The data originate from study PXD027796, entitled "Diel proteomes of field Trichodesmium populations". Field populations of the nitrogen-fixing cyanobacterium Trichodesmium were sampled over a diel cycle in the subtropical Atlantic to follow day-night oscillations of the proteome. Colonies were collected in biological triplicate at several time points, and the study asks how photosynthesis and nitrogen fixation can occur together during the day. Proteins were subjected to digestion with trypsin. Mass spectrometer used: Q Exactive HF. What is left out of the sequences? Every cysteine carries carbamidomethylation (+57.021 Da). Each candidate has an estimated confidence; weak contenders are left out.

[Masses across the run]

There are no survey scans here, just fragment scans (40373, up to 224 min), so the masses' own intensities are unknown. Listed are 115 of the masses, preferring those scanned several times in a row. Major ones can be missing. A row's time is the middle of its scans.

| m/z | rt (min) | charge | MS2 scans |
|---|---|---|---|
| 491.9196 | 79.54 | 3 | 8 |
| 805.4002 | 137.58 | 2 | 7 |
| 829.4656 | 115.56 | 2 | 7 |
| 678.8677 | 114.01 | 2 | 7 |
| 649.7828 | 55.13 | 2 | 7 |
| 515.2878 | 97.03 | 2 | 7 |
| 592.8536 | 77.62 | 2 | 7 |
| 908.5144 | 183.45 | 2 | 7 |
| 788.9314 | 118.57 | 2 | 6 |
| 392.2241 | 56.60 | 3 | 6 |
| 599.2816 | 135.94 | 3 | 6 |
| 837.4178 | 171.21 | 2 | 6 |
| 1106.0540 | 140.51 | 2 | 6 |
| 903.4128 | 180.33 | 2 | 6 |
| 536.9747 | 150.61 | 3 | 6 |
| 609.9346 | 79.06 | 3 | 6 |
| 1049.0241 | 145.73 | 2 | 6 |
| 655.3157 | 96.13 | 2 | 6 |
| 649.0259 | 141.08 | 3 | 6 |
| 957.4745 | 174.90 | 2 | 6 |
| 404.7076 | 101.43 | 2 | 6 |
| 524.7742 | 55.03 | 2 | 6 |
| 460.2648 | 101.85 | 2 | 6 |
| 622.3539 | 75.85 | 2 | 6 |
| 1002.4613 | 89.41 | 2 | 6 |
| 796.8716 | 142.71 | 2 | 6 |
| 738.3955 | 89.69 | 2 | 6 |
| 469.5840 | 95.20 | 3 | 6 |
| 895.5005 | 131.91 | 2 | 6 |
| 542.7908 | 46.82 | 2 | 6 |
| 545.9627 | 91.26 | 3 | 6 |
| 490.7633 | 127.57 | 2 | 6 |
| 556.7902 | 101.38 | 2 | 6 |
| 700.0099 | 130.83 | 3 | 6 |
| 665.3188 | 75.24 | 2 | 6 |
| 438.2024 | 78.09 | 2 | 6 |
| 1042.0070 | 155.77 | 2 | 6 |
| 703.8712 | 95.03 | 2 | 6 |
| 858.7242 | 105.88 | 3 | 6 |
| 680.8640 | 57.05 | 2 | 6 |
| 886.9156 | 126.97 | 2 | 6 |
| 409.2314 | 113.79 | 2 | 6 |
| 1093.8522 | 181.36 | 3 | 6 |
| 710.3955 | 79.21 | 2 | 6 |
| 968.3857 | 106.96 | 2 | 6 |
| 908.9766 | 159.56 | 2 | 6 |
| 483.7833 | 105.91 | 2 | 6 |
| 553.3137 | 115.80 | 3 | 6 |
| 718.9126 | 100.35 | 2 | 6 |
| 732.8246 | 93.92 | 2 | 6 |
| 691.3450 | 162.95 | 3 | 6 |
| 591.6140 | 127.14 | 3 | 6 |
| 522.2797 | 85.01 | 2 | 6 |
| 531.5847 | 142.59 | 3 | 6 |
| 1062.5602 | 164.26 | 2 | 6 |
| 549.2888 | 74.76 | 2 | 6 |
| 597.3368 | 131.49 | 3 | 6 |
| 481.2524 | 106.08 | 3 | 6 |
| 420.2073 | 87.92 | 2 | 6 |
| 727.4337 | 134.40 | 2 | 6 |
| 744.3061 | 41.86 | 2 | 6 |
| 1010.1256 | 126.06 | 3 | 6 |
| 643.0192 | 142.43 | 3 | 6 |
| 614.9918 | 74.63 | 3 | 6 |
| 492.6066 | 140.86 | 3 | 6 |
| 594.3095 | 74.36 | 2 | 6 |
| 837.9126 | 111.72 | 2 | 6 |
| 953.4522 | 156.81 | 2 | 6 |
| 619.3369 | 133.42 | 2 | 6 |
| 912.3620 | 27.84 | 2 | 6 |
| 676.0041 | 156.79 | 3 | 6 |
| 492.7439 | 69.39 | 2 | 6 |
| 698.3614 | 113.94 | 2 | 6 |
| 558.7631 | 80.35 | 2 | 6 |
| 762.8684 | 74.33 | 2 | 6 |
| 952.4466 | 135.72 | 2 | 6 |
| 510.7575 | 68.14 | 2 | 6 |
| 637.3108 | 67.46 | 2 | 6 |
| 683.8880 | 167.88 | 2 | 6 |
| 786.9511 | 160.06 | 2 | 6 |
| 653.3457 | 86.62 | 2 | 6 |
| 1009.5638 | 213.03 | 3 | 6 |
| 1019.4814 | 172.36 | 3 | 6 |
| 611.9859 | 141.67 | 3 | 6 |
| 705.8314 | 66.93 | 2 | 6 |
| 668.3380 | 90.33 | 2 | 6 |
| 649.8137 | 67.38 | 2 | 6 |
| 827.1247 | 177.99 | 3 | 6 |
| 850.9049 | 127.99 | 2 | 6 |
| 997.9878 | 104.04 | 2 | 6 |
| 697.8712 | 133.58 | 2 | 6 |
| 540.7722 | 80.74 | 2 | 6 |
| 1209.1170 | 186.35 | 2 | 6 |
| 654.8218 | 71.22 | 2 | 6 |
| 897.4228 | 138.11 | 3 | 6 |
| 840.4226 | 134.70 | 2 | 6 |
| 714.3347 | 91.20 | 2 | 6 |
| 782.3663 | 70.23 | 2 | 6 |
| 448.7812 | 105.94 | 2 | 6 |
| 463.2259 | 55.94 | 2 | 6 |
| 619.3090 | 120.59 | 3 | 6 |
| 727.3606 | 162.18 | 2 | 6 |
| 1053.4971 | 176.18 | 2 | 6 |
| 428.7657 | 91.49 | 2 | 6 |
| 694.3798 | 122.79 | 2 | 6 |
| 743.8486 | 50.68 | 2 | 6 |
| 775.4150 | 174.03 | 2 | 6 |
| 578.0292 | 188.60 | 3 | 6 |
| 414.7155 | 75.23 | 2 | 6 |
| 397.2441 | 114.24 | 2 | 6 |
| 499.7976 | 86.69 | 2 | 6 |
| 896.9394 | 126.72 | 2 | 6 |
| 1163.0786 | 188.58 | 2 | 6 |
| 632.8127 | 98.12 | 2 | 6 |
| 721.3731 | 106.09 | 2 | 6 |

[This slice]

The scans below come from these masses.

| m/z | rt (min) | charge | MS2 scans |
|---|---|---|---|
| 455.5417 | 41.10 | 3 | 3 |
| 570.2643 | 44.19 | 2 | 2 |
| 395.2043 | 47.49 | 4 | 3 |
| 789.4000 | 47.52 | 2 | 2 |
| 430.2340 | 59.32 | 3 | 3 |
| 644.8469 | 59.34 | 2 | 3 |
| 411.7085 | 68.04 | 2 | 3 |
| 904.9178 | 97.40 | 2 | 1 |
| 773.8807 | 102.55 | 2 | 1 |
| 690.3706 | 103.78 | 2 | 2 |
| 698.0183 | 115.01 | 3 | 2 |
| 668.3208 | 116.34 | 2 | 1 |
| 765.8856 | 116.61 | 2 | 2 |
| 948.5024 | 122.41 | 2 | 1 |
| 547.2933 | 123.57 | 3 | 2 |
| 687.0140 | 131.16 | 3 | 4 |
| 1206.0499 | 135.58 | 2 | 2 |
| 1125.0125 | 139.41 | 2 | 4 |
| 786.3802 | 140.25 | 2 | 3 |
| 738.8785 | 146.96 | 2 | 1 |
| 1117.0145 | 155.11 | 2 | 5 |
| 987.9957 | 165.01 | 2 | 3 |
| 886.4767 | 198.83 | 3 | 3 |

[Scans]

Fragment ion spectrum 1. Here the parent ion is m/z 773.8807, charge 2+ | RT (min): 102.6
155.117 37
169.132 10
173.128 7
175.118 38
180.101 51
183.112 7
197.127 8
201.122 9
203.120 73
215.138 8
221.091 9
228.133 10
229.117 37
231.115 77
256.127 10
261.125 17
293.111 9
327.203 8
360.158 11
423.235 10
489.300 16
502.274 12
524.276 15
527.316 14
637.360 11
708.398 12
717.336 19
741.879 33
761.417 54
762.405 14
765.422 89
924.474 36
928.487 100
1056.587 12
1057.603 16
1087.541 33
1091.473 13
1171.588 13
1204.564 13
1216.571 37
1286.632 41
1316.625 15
Proposed peptide: IM[Oxidation]DDKYGALTFTR
Confidence: 99%
Competing matches: none
Ions assigned:
| m/z | ion |
|---|---|
| 175.118 | y1 |
| 423.235 | y3 |
| 524.276 | y4 |
| 637.360 | y5 |
| 708.398 | y6 |
| 765.422 | y7 |
| 928.487 | y8 |
| 1056.587 | y9 |
| 1171.588 | y10 |
| 1286.632 | y11 |
| 717.336 | y12^2 |
| 261.125 | b2 |
| 197.127 | b2-CH4SO |
| 741.879 | precursor-CH4SO^2 |

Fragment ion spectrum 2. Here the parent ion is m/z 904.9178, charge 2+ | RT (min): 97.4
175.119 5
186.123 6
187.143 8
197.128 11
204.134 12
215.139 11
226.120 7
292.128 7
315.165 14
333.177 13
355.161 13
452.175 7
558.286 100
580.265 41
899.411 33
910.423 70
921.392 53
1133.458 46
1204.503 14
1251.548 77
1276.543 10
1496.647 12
Proposed peptide: LTVGYAAPDPEDPQEGK and a sodium ion in place of a proton (+21.982 Da), position not fixed by the fragments
Confidence: 40%
Competing matches: none
Ions assigned:
| m/z | ion |
|---|---|
| 204.134 | y2 |
| 333.177 | y3 |
| 558.286 | y5 |
| 899.411 | y8 |
| 1133.458 | y10 |
| 1204.503 | y11 |
| 215.139 | b2 |
| 910.423 | b9 |
| 1251.548 | b12 |
| 186.123 | y2-H2O |
| 315.165 | y3-H2O |
| 197.128 | b2-H2O |
| 187.143 | a2 |
| 226.120 | internal-PQ |
| 292.128 | internal-GYA |
| 355.161 | internal-PQE |

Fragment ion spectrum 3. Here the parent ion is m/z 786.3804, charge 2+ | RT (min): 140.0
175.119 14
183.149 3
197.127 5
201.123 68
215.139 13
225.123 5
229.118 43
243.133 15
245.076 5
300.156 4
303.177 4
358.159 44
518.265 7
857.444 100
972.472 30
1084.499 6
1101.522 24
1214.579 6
Proposed peptide: DIELEDPLENTGAR
Confidence: 99%
Competing matches: none
Ions assigned:
| m/z | ion |
|---|---|
| 175.119 | y1 |
| 303.177 | y3 |
| 518.265 | y5 |
| 857.444 | y8 |
| 972.472 | y9 |
| 1101.522 | y10 |
| 229.118 | b2 |
| 358.159 | b3 |
| 201.123 | a2 |
| 215.139 | internal-IE-CO |
| 225.123 | internal-IE-H2O |
| 243.133 | internal-IE |
| 245.076 | internal-ED |

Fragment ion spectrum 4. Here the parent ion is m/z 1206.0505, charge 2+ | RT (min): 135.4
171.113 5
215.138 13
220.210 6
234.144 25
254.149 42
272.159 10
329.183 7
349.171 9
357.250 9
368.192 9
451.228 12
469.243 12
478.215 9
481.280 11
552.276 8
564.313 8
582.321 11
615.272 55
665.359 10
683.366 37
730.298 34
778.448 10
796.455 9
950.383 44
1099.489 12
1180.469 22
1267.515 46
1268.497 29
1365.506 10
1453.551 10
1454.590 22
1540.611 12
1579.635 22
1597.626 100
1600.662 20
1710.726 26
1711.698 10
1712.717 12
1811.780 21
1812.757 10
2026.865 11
Proposed peptide: ITGLGGTTIGSWSTEGYDHEDSK
Confidence: 99%
Competing matches: none
Ions assigned:
| m/z | ion |
|---|---|
| 234.144 | y2 |
| 349.171 | y3 |
| 478.215 | y4 |
| 615.272 | y5 |
| 730.298 | y6 |
| 950.383 | y8 |
| 1180.469 | y10 |
| 1267.515 | y11 |
| 1540.611 | y13 |
| 1597.626 | y14 |
| 1710.726 | y15 |
| 1811.780 | y16 |
| 2026.865 | y19 |
| 215.138 | b2 |
| 272.159 | b3 |
| 1579.635 | y14-H2O |
| 254.149 | b3-H2O |
| 481.280 | b6-H2O |
| 582.321 | b7-H2O |
| 683.366 | b8-H2O |
| 796.455 | b9-H2O |
| 171.113 | internal-GL |
| 329.183 | internal-TGLG |

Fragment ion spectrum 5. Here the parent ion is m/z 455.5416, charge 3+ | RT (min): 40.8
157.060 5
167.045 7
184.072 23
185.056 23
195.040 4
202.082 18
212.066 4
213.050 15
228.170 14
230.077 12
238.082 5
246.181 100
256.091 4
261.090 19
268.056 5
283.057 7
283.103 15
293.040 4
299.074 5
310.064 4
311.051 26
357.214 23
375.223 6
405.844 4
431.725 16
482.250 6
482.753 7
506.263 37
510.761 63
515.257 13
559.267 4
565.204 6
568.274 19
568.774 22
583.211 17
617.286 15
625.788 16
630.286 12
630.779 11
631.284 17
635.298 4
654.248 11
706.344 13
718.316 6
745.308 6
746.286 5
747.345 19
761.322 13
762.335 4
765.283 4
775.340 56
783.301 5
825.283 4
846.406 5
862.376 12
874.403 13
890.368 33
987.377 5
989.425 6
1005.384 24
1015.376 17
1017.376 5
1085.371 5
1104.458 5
Proposed peptide: NDDGTRAEMEVK
Confidence: 99%
Competing matches: none
Ions assigned:
| m/z | ion |
|---|---|
| 246.181 | y2 |
| 375.223 | y3 |
| 506.263 | y4 |
| 706.344 | y6 |
| 431.725 | y7^2 |
| 482.250 | y8^2 |
| 510.761 | y9^2 |
| 568.274 | y10^2 |
| 625.788 | y11^2 |
| 230.077 | b2 |
| 228.170 | y2-H2O |
| 357.214 | y3-H2O |
| 559.267 | y10-H2O^2 |
| 212.066 | b2-H2O |
| 213.050 | b2-NH3 |
| 202.082 | a2 |
| 261.090 | internal-EM |
| 482.753 | y8^2 M+1 |
| 568.774 | y10^2 M+1 |

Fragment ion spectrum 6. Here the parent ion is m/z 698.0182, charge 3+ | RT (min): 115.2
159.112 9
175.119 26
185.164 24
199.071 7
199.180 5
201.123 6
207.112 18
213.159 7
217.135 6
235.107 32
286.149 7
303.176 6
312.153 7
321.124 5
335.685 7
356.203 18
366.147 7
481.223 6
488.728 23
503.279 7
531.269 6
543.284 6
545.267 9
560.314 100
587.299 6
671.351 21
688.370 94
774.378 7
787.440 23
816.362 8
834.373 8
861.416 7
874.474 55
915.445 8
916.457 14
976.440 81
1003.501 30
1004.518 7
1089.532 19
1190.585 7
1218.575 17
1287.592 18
Proposed peptide: AAGRFPSSSDLESVQGSIQR
Confidence: 99%
Competing matches: none
Ions assigned:
| m/z | ion |
|---|---|
| 175.119 | y1 |
| 303.176 | y2 |
| 560.314 | y5 |
| 688.370 | y6 |
| 787.440 | y7 |
| 874.474 | y8 |
| 1003.501 | y9 |
| 356.203 | b4 |
| 503.279 | b5 |
| 774.378 | b8 |
| 861.416 | b9 |
| 976.440 | b10 |
| 488.728 | b10^2 |
| 1089.532 | b11 |
| 545.267 | b11^2 |
| 1218.575 | b12 |
| 286.149 | y2-NH3 |
| 543.284 | y5-NH3 |
| 671.351 | y6-NH3 |
| 335.685 | y6-H2O^2 |
| 1287.592 | b13-H2O |
| 1190.585 | a12 |
| 201.123 | internal-SI |

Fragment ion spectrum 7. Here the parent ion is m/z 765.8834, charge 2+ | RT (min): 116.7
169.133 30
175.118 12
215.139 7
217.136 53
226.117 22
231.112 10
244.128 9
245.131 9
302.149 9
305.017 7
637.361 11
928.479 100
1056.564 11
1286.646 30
Compared with scan 1, this peptide measures about 15.99 Da lighter. The peaks in common include scan 1's y1, y5, y8, y9 and y11. Shifted by that mass: that scan's b2 to 245.131.
Proposed peptide: IMDDKYGALTFTR
Confidence: 90%
Competing matches: none
Ions assigned:
| m/z | ion |
|---|---|
| 175.118 | y1 |
| 637.361 | y5 |
| 928.479 | y8 |
| 1056.564 | y9 |
| 1286.646 | y11 |
| 245.131 | b2 |
| 217.136 | a2 |
| 215.139 | internal-LT |
| 244.128 | internal-DK |

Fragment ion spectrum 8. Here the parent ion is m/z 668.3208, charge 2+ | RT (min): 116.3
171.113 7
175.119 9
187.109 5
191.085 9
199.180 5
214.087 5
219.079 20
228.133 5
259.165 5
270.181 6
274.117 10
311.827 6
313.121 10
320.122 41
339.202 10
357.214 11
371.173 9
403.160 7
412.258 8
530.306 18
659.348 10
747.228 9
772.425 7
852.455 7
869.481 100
Proposed peptide: GDFM[Oxidation]PLEIQNR
Confidence: 99%
Competing matches: none
Ions assigned:
| m/z | ion |
|---|---|
| 175.119 | y1 |
| 530.306 | y4 |
| 659.348 | y5 |
| 772.425 | y6 |
| 869.481 | y7 |
| 320.122 | b3 |
| 852.455 | y7-NH3 |
| 403.160 | b4-CH4SO |

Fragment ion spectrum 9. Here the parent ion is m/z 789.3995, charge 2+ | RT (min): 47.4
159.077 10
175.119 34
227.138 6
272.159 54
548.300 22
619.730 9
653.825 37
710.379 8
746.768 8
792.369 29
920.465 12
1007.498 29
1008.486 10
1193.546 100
Proposed peptide: TGLIGESKEDNMKR
Confidence: 99%
Competing matches: none
Ions assigned:
| m/z | ion |
|---|---|
| 175.119 | y1 |
| 548.300 | y4 |
| 792.369 | y6 |
| 920.465 | y7 |
| 1007.498 | y8 |
| 1193.546 | y10 |
| 653.825 | y11^2 |
| 159.077 | b2 |
| 272.159 | b3 |

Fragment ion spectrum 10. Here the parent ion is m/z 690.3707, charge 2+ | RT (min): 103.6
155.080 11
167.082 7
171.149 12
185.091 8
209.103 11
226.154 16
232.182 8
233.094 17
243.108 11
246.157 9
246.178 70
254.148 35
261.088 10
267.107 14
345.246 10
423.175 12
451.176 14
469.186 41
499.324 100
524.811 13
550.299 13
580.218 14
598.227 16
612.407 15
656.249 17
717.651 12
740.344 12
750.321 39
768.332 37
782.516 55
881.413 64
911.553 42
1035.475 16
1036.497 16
Proposed peptide: EMAHEGLLPGVVK
Confidence: 99%
Competing matches: none
Ions assigned:
| m/z | ion |
|---|---|
| 246.178 | y2 |
| 345.246 | y3 |
| 499.324 | y5 |
| 612.407 | y6 |
| 782.516 | y8 |
| 911.553 | y9 |
| 524.811 | y10^2 |
| 261.088 | b2 |
| 469.186 | b4 |
| 598.227 | b5 |
| 768.332 | b7 |
| 881.413 | b8 |
| 1035.475 | b10 |
| 451.176 | b4-H2O |
| 580.218 | b5-H2O |
| 750.321 | b7-H2O |
| 233.094 | a2 |
| 155.080 | internal-PG |
| 209.103 | internal-AH |
| 254.148 | internal-PGV |
| 267.107 | internal-HE |

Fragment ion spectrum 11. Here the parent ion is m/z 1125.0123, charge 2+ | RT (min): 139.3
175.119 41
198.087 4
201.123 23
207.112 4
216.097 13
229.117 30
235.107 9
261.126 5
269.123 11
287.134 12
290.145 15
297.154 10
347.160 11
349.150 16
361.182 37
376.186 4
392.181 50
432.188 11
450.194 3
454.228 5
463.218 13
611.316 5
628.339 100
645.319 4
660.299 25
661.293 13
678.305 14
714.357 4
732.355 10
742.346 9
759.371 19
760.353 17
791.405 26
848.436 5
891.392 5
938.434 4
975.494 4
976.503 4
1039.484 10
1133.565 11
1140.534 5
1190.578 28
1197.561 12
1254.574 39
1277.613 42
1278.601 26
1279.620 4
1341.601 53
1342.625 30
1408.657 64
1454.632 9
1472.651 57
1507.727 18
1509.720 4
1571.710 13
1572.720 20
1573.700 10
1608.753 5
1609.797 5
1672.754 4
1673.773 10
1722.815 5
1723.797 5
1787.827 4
Proposed peptide: DLYANTVMSGGTTM[Oxidation]YPGIADR
Confidence: 99%
Competing matches: none
Ions assigned:
| m/z | ion |
|---|---|
| 175.119 | y1 |
| 290.145 | y2 |
| 361.182 | y3 |
| 628.339 | y6 |
| 791.405 | y7 |
| 938.434 | y8 |
| 1039.484 | y9 |
| 1140.534 | y10 |
| 1197.561 | y11 |
| 1254.574 | y12 |
| 1341.601 | y13 |
| 1472.651 | y14 |
| 1571.710 | y15 |
| 1672.754 | y16 |
| 229.117 | b2 |
| 392.181 | b3 |
| 463.218 | b4 |
| 678.305 | b6 |
| 611.316 | y6-NH3 |
| 1190.578 | y12-CH4SO |
| 1277.613 | y13-CH4SO |
| 1408.657 | y14-CH4SO |
| 1454.632 | y14-H2O |
| 1608.753 | y16-CH4SO |
| 1722.815 | y17-CH4SO |
| 660.299 | b6-H2O |
| 759.371 | b7-H2O |
| 760.353 | b7-NH3 |
| 891.392 | b8-NH3 |
| 201.123 | a2 |
| 198.087 | internal-NT-H2O |
| 207.112 | internal-YA-CO |
| 216.097 | internal-NT |
| 235.107 | internal-YA |
| 269.123 | internal-ANT-H2O |
| 287.134 | internal-ANT |
| 349.150 | internal-YAN |
| 450.194 | internal-YANT |
| 454.228 | internal-PGIAD |
| 1572.720 | y15 M+1 |

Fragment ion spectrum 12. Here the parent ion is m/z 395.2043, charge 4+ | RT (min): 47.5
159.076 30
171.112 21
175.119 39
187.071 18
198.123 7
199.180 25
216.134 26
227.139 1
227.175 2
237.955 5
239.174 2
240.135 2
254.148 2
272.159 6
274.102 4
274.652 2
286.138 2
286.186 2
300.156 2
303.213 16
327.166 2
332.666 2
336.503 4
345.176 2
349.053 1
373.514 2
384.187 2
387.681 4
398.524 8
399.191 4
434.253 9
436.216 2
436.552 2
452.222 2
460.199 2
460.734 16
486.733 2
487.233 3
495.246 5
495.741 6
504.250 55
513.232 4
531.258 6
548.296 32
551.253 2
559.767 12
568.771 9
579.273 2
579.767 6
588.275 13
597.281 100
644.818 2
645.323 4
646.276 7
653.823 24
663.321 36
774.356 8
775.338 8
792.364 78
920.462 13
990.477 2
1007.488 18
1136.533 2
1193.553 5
The same neutral mass as scan 9, in a different charge state and at about the same time. Recurring here: scan 9's b3, y1, y4, y6, y7, y8, y10 and y11^2.
Proposed peptide: TGLIGESKEDNMKR
Confidence: 99%
Competing matches: none
Ions assigned:
| m/z | ion |
|---|---|
| 175.119 | y1 |
| 303.213 | y2 |
| 434.253 | y3 |
| 548.296 | y4 |
| 274.652 | y4^2 |
| 663.321 | y5 |
| 792.364 | y6 |
| 920.462 | y7 |
| 460.734 | y7^2 |
| 1007.488 | y8 |
| 504.250 | y8^2 |
| 336.503 | y8^3 |
| 1136.533 | y9 |
| 568.771 | y9^2 |
| 1193.553 | y10 |
| 597.281 | y10^2 |
| 398.524 | y10^3 |
| 653.823 | y11^2 |
| 436.216 | y11^3 |
| 159.076 | b2 |
| 272.159 | b3 |
| 286.186 | y2-NH3 |
| 774.356 | y6-H2O |
| 775.338 | y6-NH3 |
| 387.681 | y6-H2O^2 |
| 452.222 | y7-NH3^2 |
| 495.246 | y8-H2O^2 |
| 495.741 | y8-NH3^2 |
| 559.767 | y9-H2O^2 |
| 588.275 | y10-H2O^2 |
| 644.818 | y11-H2O^2 |
| 254.148 | b3-H2O |
| 171.112 | internal-GL |
| 187.071 | internal-GE |
| 198.123 | internal-SK-H2O |
| 199.180 | internal-LI-CO |
| 216.134 | internal-SK |
| 227.175 | internal-LI |
| 274.102 | internal-GES |
| 300.156 | internal-IGE |
| 327.166 | internal-ESK-H2O |
| 345.176 | internal-ESK |
| 460.199 | internal-SKED |
| 436.552 | y11^3 M+1 |

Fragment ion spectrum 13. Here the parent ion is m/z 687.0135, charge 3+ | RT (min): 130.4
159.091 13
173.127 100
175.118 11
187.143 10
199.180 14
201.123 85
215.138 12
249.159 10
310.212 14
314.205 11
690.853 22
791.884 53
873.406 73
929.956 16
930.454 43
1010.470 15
Proposed peptide: SLLYSDVTR[Methyl]PGGNMYTTR[Methyl]
Confidence: 30%
Competing matches: none
Ions assigned:
| m/z | ion |
|---|---|
| 1010.470 | y9 |
| 690.853 | y12^2 |
| 791.884 | y14^2 |
| 873.406 | y15^2 |
| 929.956 | y16^2 |
| 201.123 | b2 |
| 314.205 | b3 |
| 173.127 | a2 |

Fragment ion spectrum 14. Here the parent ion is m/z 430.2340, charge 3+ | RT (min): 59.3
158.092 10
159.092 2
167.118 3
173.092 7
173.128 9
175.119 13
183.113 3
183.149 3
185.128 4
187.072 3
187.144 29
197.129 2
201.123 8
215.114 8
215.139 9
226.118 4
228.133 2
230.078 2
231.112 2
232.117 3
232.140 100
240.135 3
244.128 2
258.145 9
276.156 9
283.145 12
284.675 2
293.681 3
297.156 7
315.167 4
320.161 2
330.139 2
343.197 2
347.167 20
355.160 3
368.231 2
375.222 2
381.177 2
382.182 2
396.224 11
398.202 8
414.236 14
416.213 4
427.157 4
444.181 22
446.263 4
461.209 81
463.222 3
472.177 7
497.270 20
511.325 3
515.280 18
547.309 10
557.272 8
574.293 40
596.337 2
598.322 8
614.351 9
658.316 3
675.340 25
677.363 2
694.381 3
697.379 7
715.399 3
Proposed peptide: ADKVTVTLNDGR
Confidence: 99%
Competing matches: none
Ions assigned:
| m/z | ion |
|---|---|
| 175.119 | y1 |
| 232.140 | y2 |
| 347.167 | y3 |
| 461.209 | y4 |
| 574.293 | y5 |
| 675.340 | y6 |
| 187.072 | b2 |
| 315.167 | b3 |
| 414.236 | b4 |
| 515.280 | b5 |
| 258.145 | b5^2 |
| 614.351 | b6 |
| 715.399 | b7 |
| 158.092 | y1-NH3 |
| 215.114 | y2-NH3 |
| 330.139 | y3-NH3 |
| 444.181 | y4-NH3 |
| 557.272 | y5-NH3 |
| 658.316 | y6-NH3 |
| 297.156 | b3-H2O |
| 396.224 | b4-H2O |
| 497.270 | b5-H2O |
| 596.337 | b6-H2O |
| 697.379 | b7-H2O |
| 173.128 | internal-VT-CO |
| 183.113 | internal-VT-H2O |
| 187.144 | internal-TL-CO |
| 197.129 | internal-TL-H2O |
| 201.123 | internal-VT |
| 215.139 | internal-TL |
| 228.133 | internal-LN |
| 230.078 | internal-ND |
| 244.128 | internal-DK |
| 343.197 | internal-DKV |

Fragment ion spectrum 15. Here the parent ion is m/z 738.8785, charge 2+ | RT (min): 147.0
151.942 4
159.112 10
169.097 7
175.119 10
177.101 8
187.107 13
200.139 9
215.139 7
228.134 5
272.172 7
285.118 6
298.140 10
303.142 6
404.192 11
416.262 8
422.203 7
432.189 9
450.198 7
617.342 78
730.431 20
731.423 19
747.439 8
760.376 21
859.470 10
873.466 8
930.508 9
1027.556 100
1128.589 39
Proposed peptide: GSGFTPAEIPFTPR
Confidence: 99%
Competing matches: none
Ions assigned:
| m/z | ion |
|---|---|
| 175.119 | y1 |
| 272.172 | y2 |
| 617.342 | y5 |
| 730.431 | y6 |
| 859.470 | y7 |
| 930.508 | y8 |
| 1027.556 | y9 |
| 450.198 | b5 |
| 432.189 | b5-H2O |
| 422.203 | a5 |
| 169.097 | internal-PA |
| 298.140 | internal-PAE |

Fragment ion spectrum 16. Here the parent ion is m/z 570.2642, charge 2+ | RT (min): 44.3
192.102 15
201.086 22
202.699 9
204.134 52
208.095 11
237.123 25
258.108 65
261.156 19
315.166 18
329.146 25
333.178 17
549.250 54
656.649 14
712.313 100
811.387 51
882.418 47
Proposed peptide: GAEAVYSEEGK
Confidence: 99%
Competing matches: none
Ions assigned:
| m/z | ion |
|---|---|
| 204.134 | y2 |
| 333.178 | y3 |
| 549.250 | y5 |
| 712.313 | y6 |
| 811.387 | y7 |
| 882.418 | y8 |
| 258.108 | b3 |
| 329.146 | b4 |
| 315.166 | y3-H2O |
| 201.086 | internal-AE |

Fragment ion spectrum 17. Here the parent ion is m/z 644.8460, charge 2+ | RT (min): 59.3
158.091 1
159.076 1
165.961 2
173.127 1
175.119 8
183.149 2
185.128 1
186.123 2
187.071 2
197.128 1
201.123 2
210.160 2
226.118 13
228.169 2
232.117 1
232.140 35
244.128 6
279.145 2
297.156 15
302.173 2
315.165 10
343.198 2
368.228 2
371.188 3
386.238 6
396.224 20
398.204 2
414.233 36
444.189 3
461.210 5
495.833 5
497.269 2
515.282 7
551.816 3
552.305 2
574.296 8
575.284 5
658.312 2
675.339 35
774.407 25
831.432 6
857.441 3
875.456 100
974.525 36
The same neutral mass as scan 14, in a different charge state and at about the same time. The peaks in common include scan 14's b3, b4, b5, y1, y2, y4, y5 and y6.
Proposed peptide: ADKVTVTLNDGR
Confidence: 99%
Competing matches: none
Ions assigned:
| m/z | ion |
|---|---|
| 175.119 | y1 |
| 232.140 | y2 |
| 461.210 | y4 |
| 574.296 | y5 |
| 675.339 | y6 |
| 774.407 | y7 |
| 875.456 | y8 |
| 974.525 | y9 |
| 551.816 | y10^2 |
| 187.071 | b2 |
| 315.165 | b3 |
| 414.233 | b4 |
| 515.282 | b5 |
| 158.091 | y1-NH3 |
| 444.189 | y4-NH3 |
| 658.312 | y6-NH3 |
| 857.441 | y8-H2O |
| 297.156 | b3-H2O |
| 396.224 | b4-H2O |
| 497.269 | b5-H2O |
| 159.076 | a2 |
| 386.238 | a4 |
| 173.127 | internal-VT-CO |
| 201.123 | internal-VT |
| 228.169 | internal-KV |
| 244.128 | internal-DK |
| 302.173 | internal-TVT |
| 343.198 | internal-DKV |

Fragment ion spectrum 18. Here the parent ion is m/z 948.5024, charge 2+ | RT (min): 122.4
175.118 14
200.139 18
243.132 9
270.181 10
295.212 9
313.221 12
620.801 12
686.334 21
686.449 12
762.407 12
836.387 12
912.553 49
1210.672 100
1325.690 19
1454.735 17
Proposed peptide: AKLEEDPSNPELILTAR
Confidence: 99%
Competing matches: none
Ions assigned:
| m/z | ion |
|---|---|
| 175.118 | y1 |
| 686.449 | y6 |
| 912.553 | y8 |
| 1210.672 | y11 |
| 1325.690 | y12 |
| 1454.735 | y13 |
| 200.139 | b2 |
| 313.221 | b3 |
| 686.334 | b6 |
| 295.212 | b3-H2O |
| 243.132 | internal-LE |

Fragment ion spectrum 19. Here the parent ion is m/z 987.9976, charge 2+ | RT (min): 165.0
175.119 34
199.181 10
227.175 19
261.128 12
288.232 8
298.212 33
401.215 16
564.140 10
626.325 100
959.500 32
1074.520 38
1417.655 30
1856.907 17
Proposed peptide: ILSLMDEVDGYIPQPER
Confidence: 90%
Competing matches: none
Ions assigned:
| m/z | ion |
|---|---|
| 175.119 | y1 |
| 401.215 | y3 |
| 626.325 | y5 |
| 959.500 | y8 |
| 1074.520 | y9 |
| 1417.655 | y12 |
| 227.175 | b2 |
| 199.181 | a2 |

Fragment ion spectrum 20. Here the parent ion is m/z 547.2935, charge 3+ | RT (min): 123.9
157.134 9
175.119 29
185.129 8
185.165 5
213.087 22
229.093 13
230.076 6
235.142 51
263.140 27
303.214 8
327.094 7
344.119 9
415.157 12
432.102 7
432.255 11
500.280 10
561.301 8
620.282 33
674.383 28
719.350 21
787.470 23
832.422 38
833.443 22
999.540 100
Proposed peptide: IANNDIPDILEEKR
Confidence: 99%
Competing matches: none
Ions assigned:
| m/z | ion |
|---|---|
| 175.119 | y1 |
| 303.214 | y2 |
| 432.255 | y3 |
| 561.301 | y4 |
| 674.383 | y5 |
| 787.470 | y6 |
| 999.540 | y8 |
| 500.280 | y8^2 |
| 185.129 | b2 |
| 157.134 | a2 |
| 213.087 | internal-PD |
| 229.093 | internal-NN |
| 230.076 | internal-ND |
| 344.119 | internal-NND |
| 415.157 | internal-ANND |

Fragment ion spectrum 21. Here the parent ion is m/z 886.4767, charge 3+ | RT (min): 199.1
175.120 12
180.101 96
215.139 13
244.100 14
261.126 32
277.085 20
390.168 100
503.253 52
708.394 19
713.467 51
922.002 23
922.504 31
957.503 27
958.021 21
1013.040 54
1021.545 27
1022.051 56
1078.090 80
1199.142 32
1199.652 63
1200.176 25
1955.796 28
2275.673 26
Proposed peptide: unassigned

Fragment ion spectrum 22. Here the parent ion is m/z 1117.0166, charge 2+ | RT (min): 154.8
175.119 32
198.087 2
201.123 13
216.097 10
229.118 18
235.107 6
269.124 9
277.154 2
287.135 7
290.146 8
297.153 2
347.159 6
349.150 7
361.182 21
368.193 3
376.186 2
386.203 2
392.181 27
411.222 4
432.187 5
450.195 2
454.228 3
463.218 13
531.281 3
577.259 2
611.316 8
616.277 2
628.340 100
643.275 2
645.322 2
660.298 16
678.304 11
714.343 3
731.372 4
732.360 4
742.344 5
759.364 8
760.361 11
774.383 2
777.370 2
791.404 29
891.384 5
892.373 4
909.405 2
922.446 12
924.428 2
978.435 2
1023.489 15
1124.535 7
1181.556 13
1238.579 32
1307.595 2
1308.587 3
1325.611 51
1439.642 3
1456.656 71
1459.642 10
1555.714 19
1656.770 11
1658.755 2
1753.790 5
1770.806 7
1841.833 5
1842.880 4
Relative to scan 11, the neutral mass is about 15.99 Da lighter. Shared peaks include that scan's b3, b4, b6, y1, y2, y3, y6 and y7. Shifted by that mass: scan 11's y8 to 922.446, y9 to 1023.489, y10 to 1124.535, y11 to 1181.556, y12 to 1238.579.
Proposed peptide: DLYANTVMSGGTTMYPGIADR
Confidence: 99%
Competing matches: none
Ions assigned:
| m/z | ion |
|---|---|
| 175.119 | y1 |
| 290.146 | y2 |
| 361.182 | y3 |
| 531.281 | y5 |
| 628.340 | y6 |
| 791.404 | y7 |
| 922.446 | y8 |
| 1023.489 | y9 |
| 1124.535 | y10 |
| 1181.556 | y11 |
| 1238.579 | y12 |
| 1325.611 | y13 |
| 1456.656 | y14 |
| 1555.714 | y15 |
| 1656.770 | y16 |
| 1770.806 | y17 |
| 1841.833 | y18 |
| 229.118 | b2 |
| 392.181 | b3 |
| 463.218 | b4 |
| 577.259 | b5 |
| 678.304 | b6 |
| 777.370 | b7 |
| 611.316 | y6-NH3 |
| 774.383 | y7-NH3 |
| 1307.595 | y13-H2O |
| 1308.587 | y13-NH3 |
| 1439.642 | y14-NH3 |
| 1753.790 | y17-NH3 |
| 660.298 | b6-H2O |
| 759.364 | b7-H2O |
| 891.384 | b8-NH3 |
| 201.123 | a2 |
| 198.087 | internal-NT-H2O |
| 216.097 | internal-NT |
| 235.107 | internal-YA |
| 269.124 | internal-ANT-H2O |
| 277.154 | internal-LY |
| 287.135 | internal-ANT |
| 349.150 | internal-YAN |
| 386.203 | internal-ANTV |
| 450.195 | internal-YANT |
| 454.228 | internal-PGIAD |

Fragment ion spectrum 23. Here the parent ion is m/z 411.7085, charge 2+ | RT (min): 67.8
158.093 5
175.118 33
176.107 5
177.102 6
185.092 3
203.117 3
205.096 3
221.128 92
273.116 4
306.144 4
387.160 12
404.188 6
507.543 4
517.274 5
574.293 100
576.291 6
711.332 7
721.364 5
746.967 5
Proposed peptide: TFGLNDR
Confidence: 98%
Competing matches: none
Ions assigned:
| m/z | ion |
|---|---|
| 175.118 | y1 |
| 404.188 | y3 |
| 517.274 | y4 |
| 574.293 | y5 |
| 721.364 | y6 |
| 306.144 | b3 |
| 158.093 | y1-NH3 |
| 273.116 | y2-NH3 |
| 387.160 | y3-NH3 |
| 221.128 | a2 |
| 177.102 | internal-FG-CO |
| 205.096 | internal-FG |

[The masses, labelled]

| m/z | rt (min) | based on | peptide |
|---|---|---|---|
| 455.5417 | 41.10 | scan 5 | NDDGTRAEMEVK |
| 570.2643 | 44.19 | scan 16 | GAEAVYSEEGK |
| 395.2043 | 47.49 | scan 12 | TGLIGESKEDNMKR |
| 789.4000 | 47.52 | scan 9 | TGLIGESKEDNMKR |
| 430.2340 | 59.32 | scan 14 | ADKVTVTLNDGR |
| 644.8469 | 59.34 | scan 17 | ADKVTVTLNDGR |
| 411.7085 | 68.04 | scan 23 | TFGLNDR |
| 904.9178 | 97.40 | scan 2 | LTVGYAAPDPEDPQEGK plus a sodium ion in place of a proton (+21.982 Da), site not determined (only a guess) |
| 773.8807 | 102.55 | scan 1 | IM[Oxidation]DDKYGALTFTR |
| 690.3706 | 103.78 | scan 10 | EMAHEGLLPGVVK |
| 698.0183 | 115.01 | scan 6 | AAGRFPSSSDLESVQGSIQR |
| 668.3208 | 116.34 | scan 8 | GDFM[Oxidation]PLEIQNR |
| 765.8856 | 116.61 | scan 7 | IMDDKYGALTFTR |
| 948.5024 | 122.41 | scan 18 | AKLEEDPSNPELILTAR |
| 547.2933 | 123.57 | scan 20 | IANNDIPDILEEKR |
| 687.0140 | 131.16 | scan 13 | SLLYSDVTR[Methyl]PGGNMYTTR[Methyl] (only a guess) |
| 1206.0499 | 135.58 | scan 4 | ITGLGGTTIGSWSTEGYDHEDSK |
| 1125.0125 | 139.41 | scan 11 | DLYANTVMSGGTTM[Oxidation]YPGIADR |
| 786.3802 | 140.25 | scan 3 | DIELEDPLENTGAR |
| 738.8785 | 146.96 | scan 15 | GSGFTPAEIPFTPR |
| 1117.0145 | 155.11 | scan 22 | DLYANTVMSGGTTMYPGIADR |
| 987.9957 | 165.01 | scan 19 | ILSLMDEVDGYIPQPER |
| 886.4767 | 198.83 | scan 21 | unlabelled |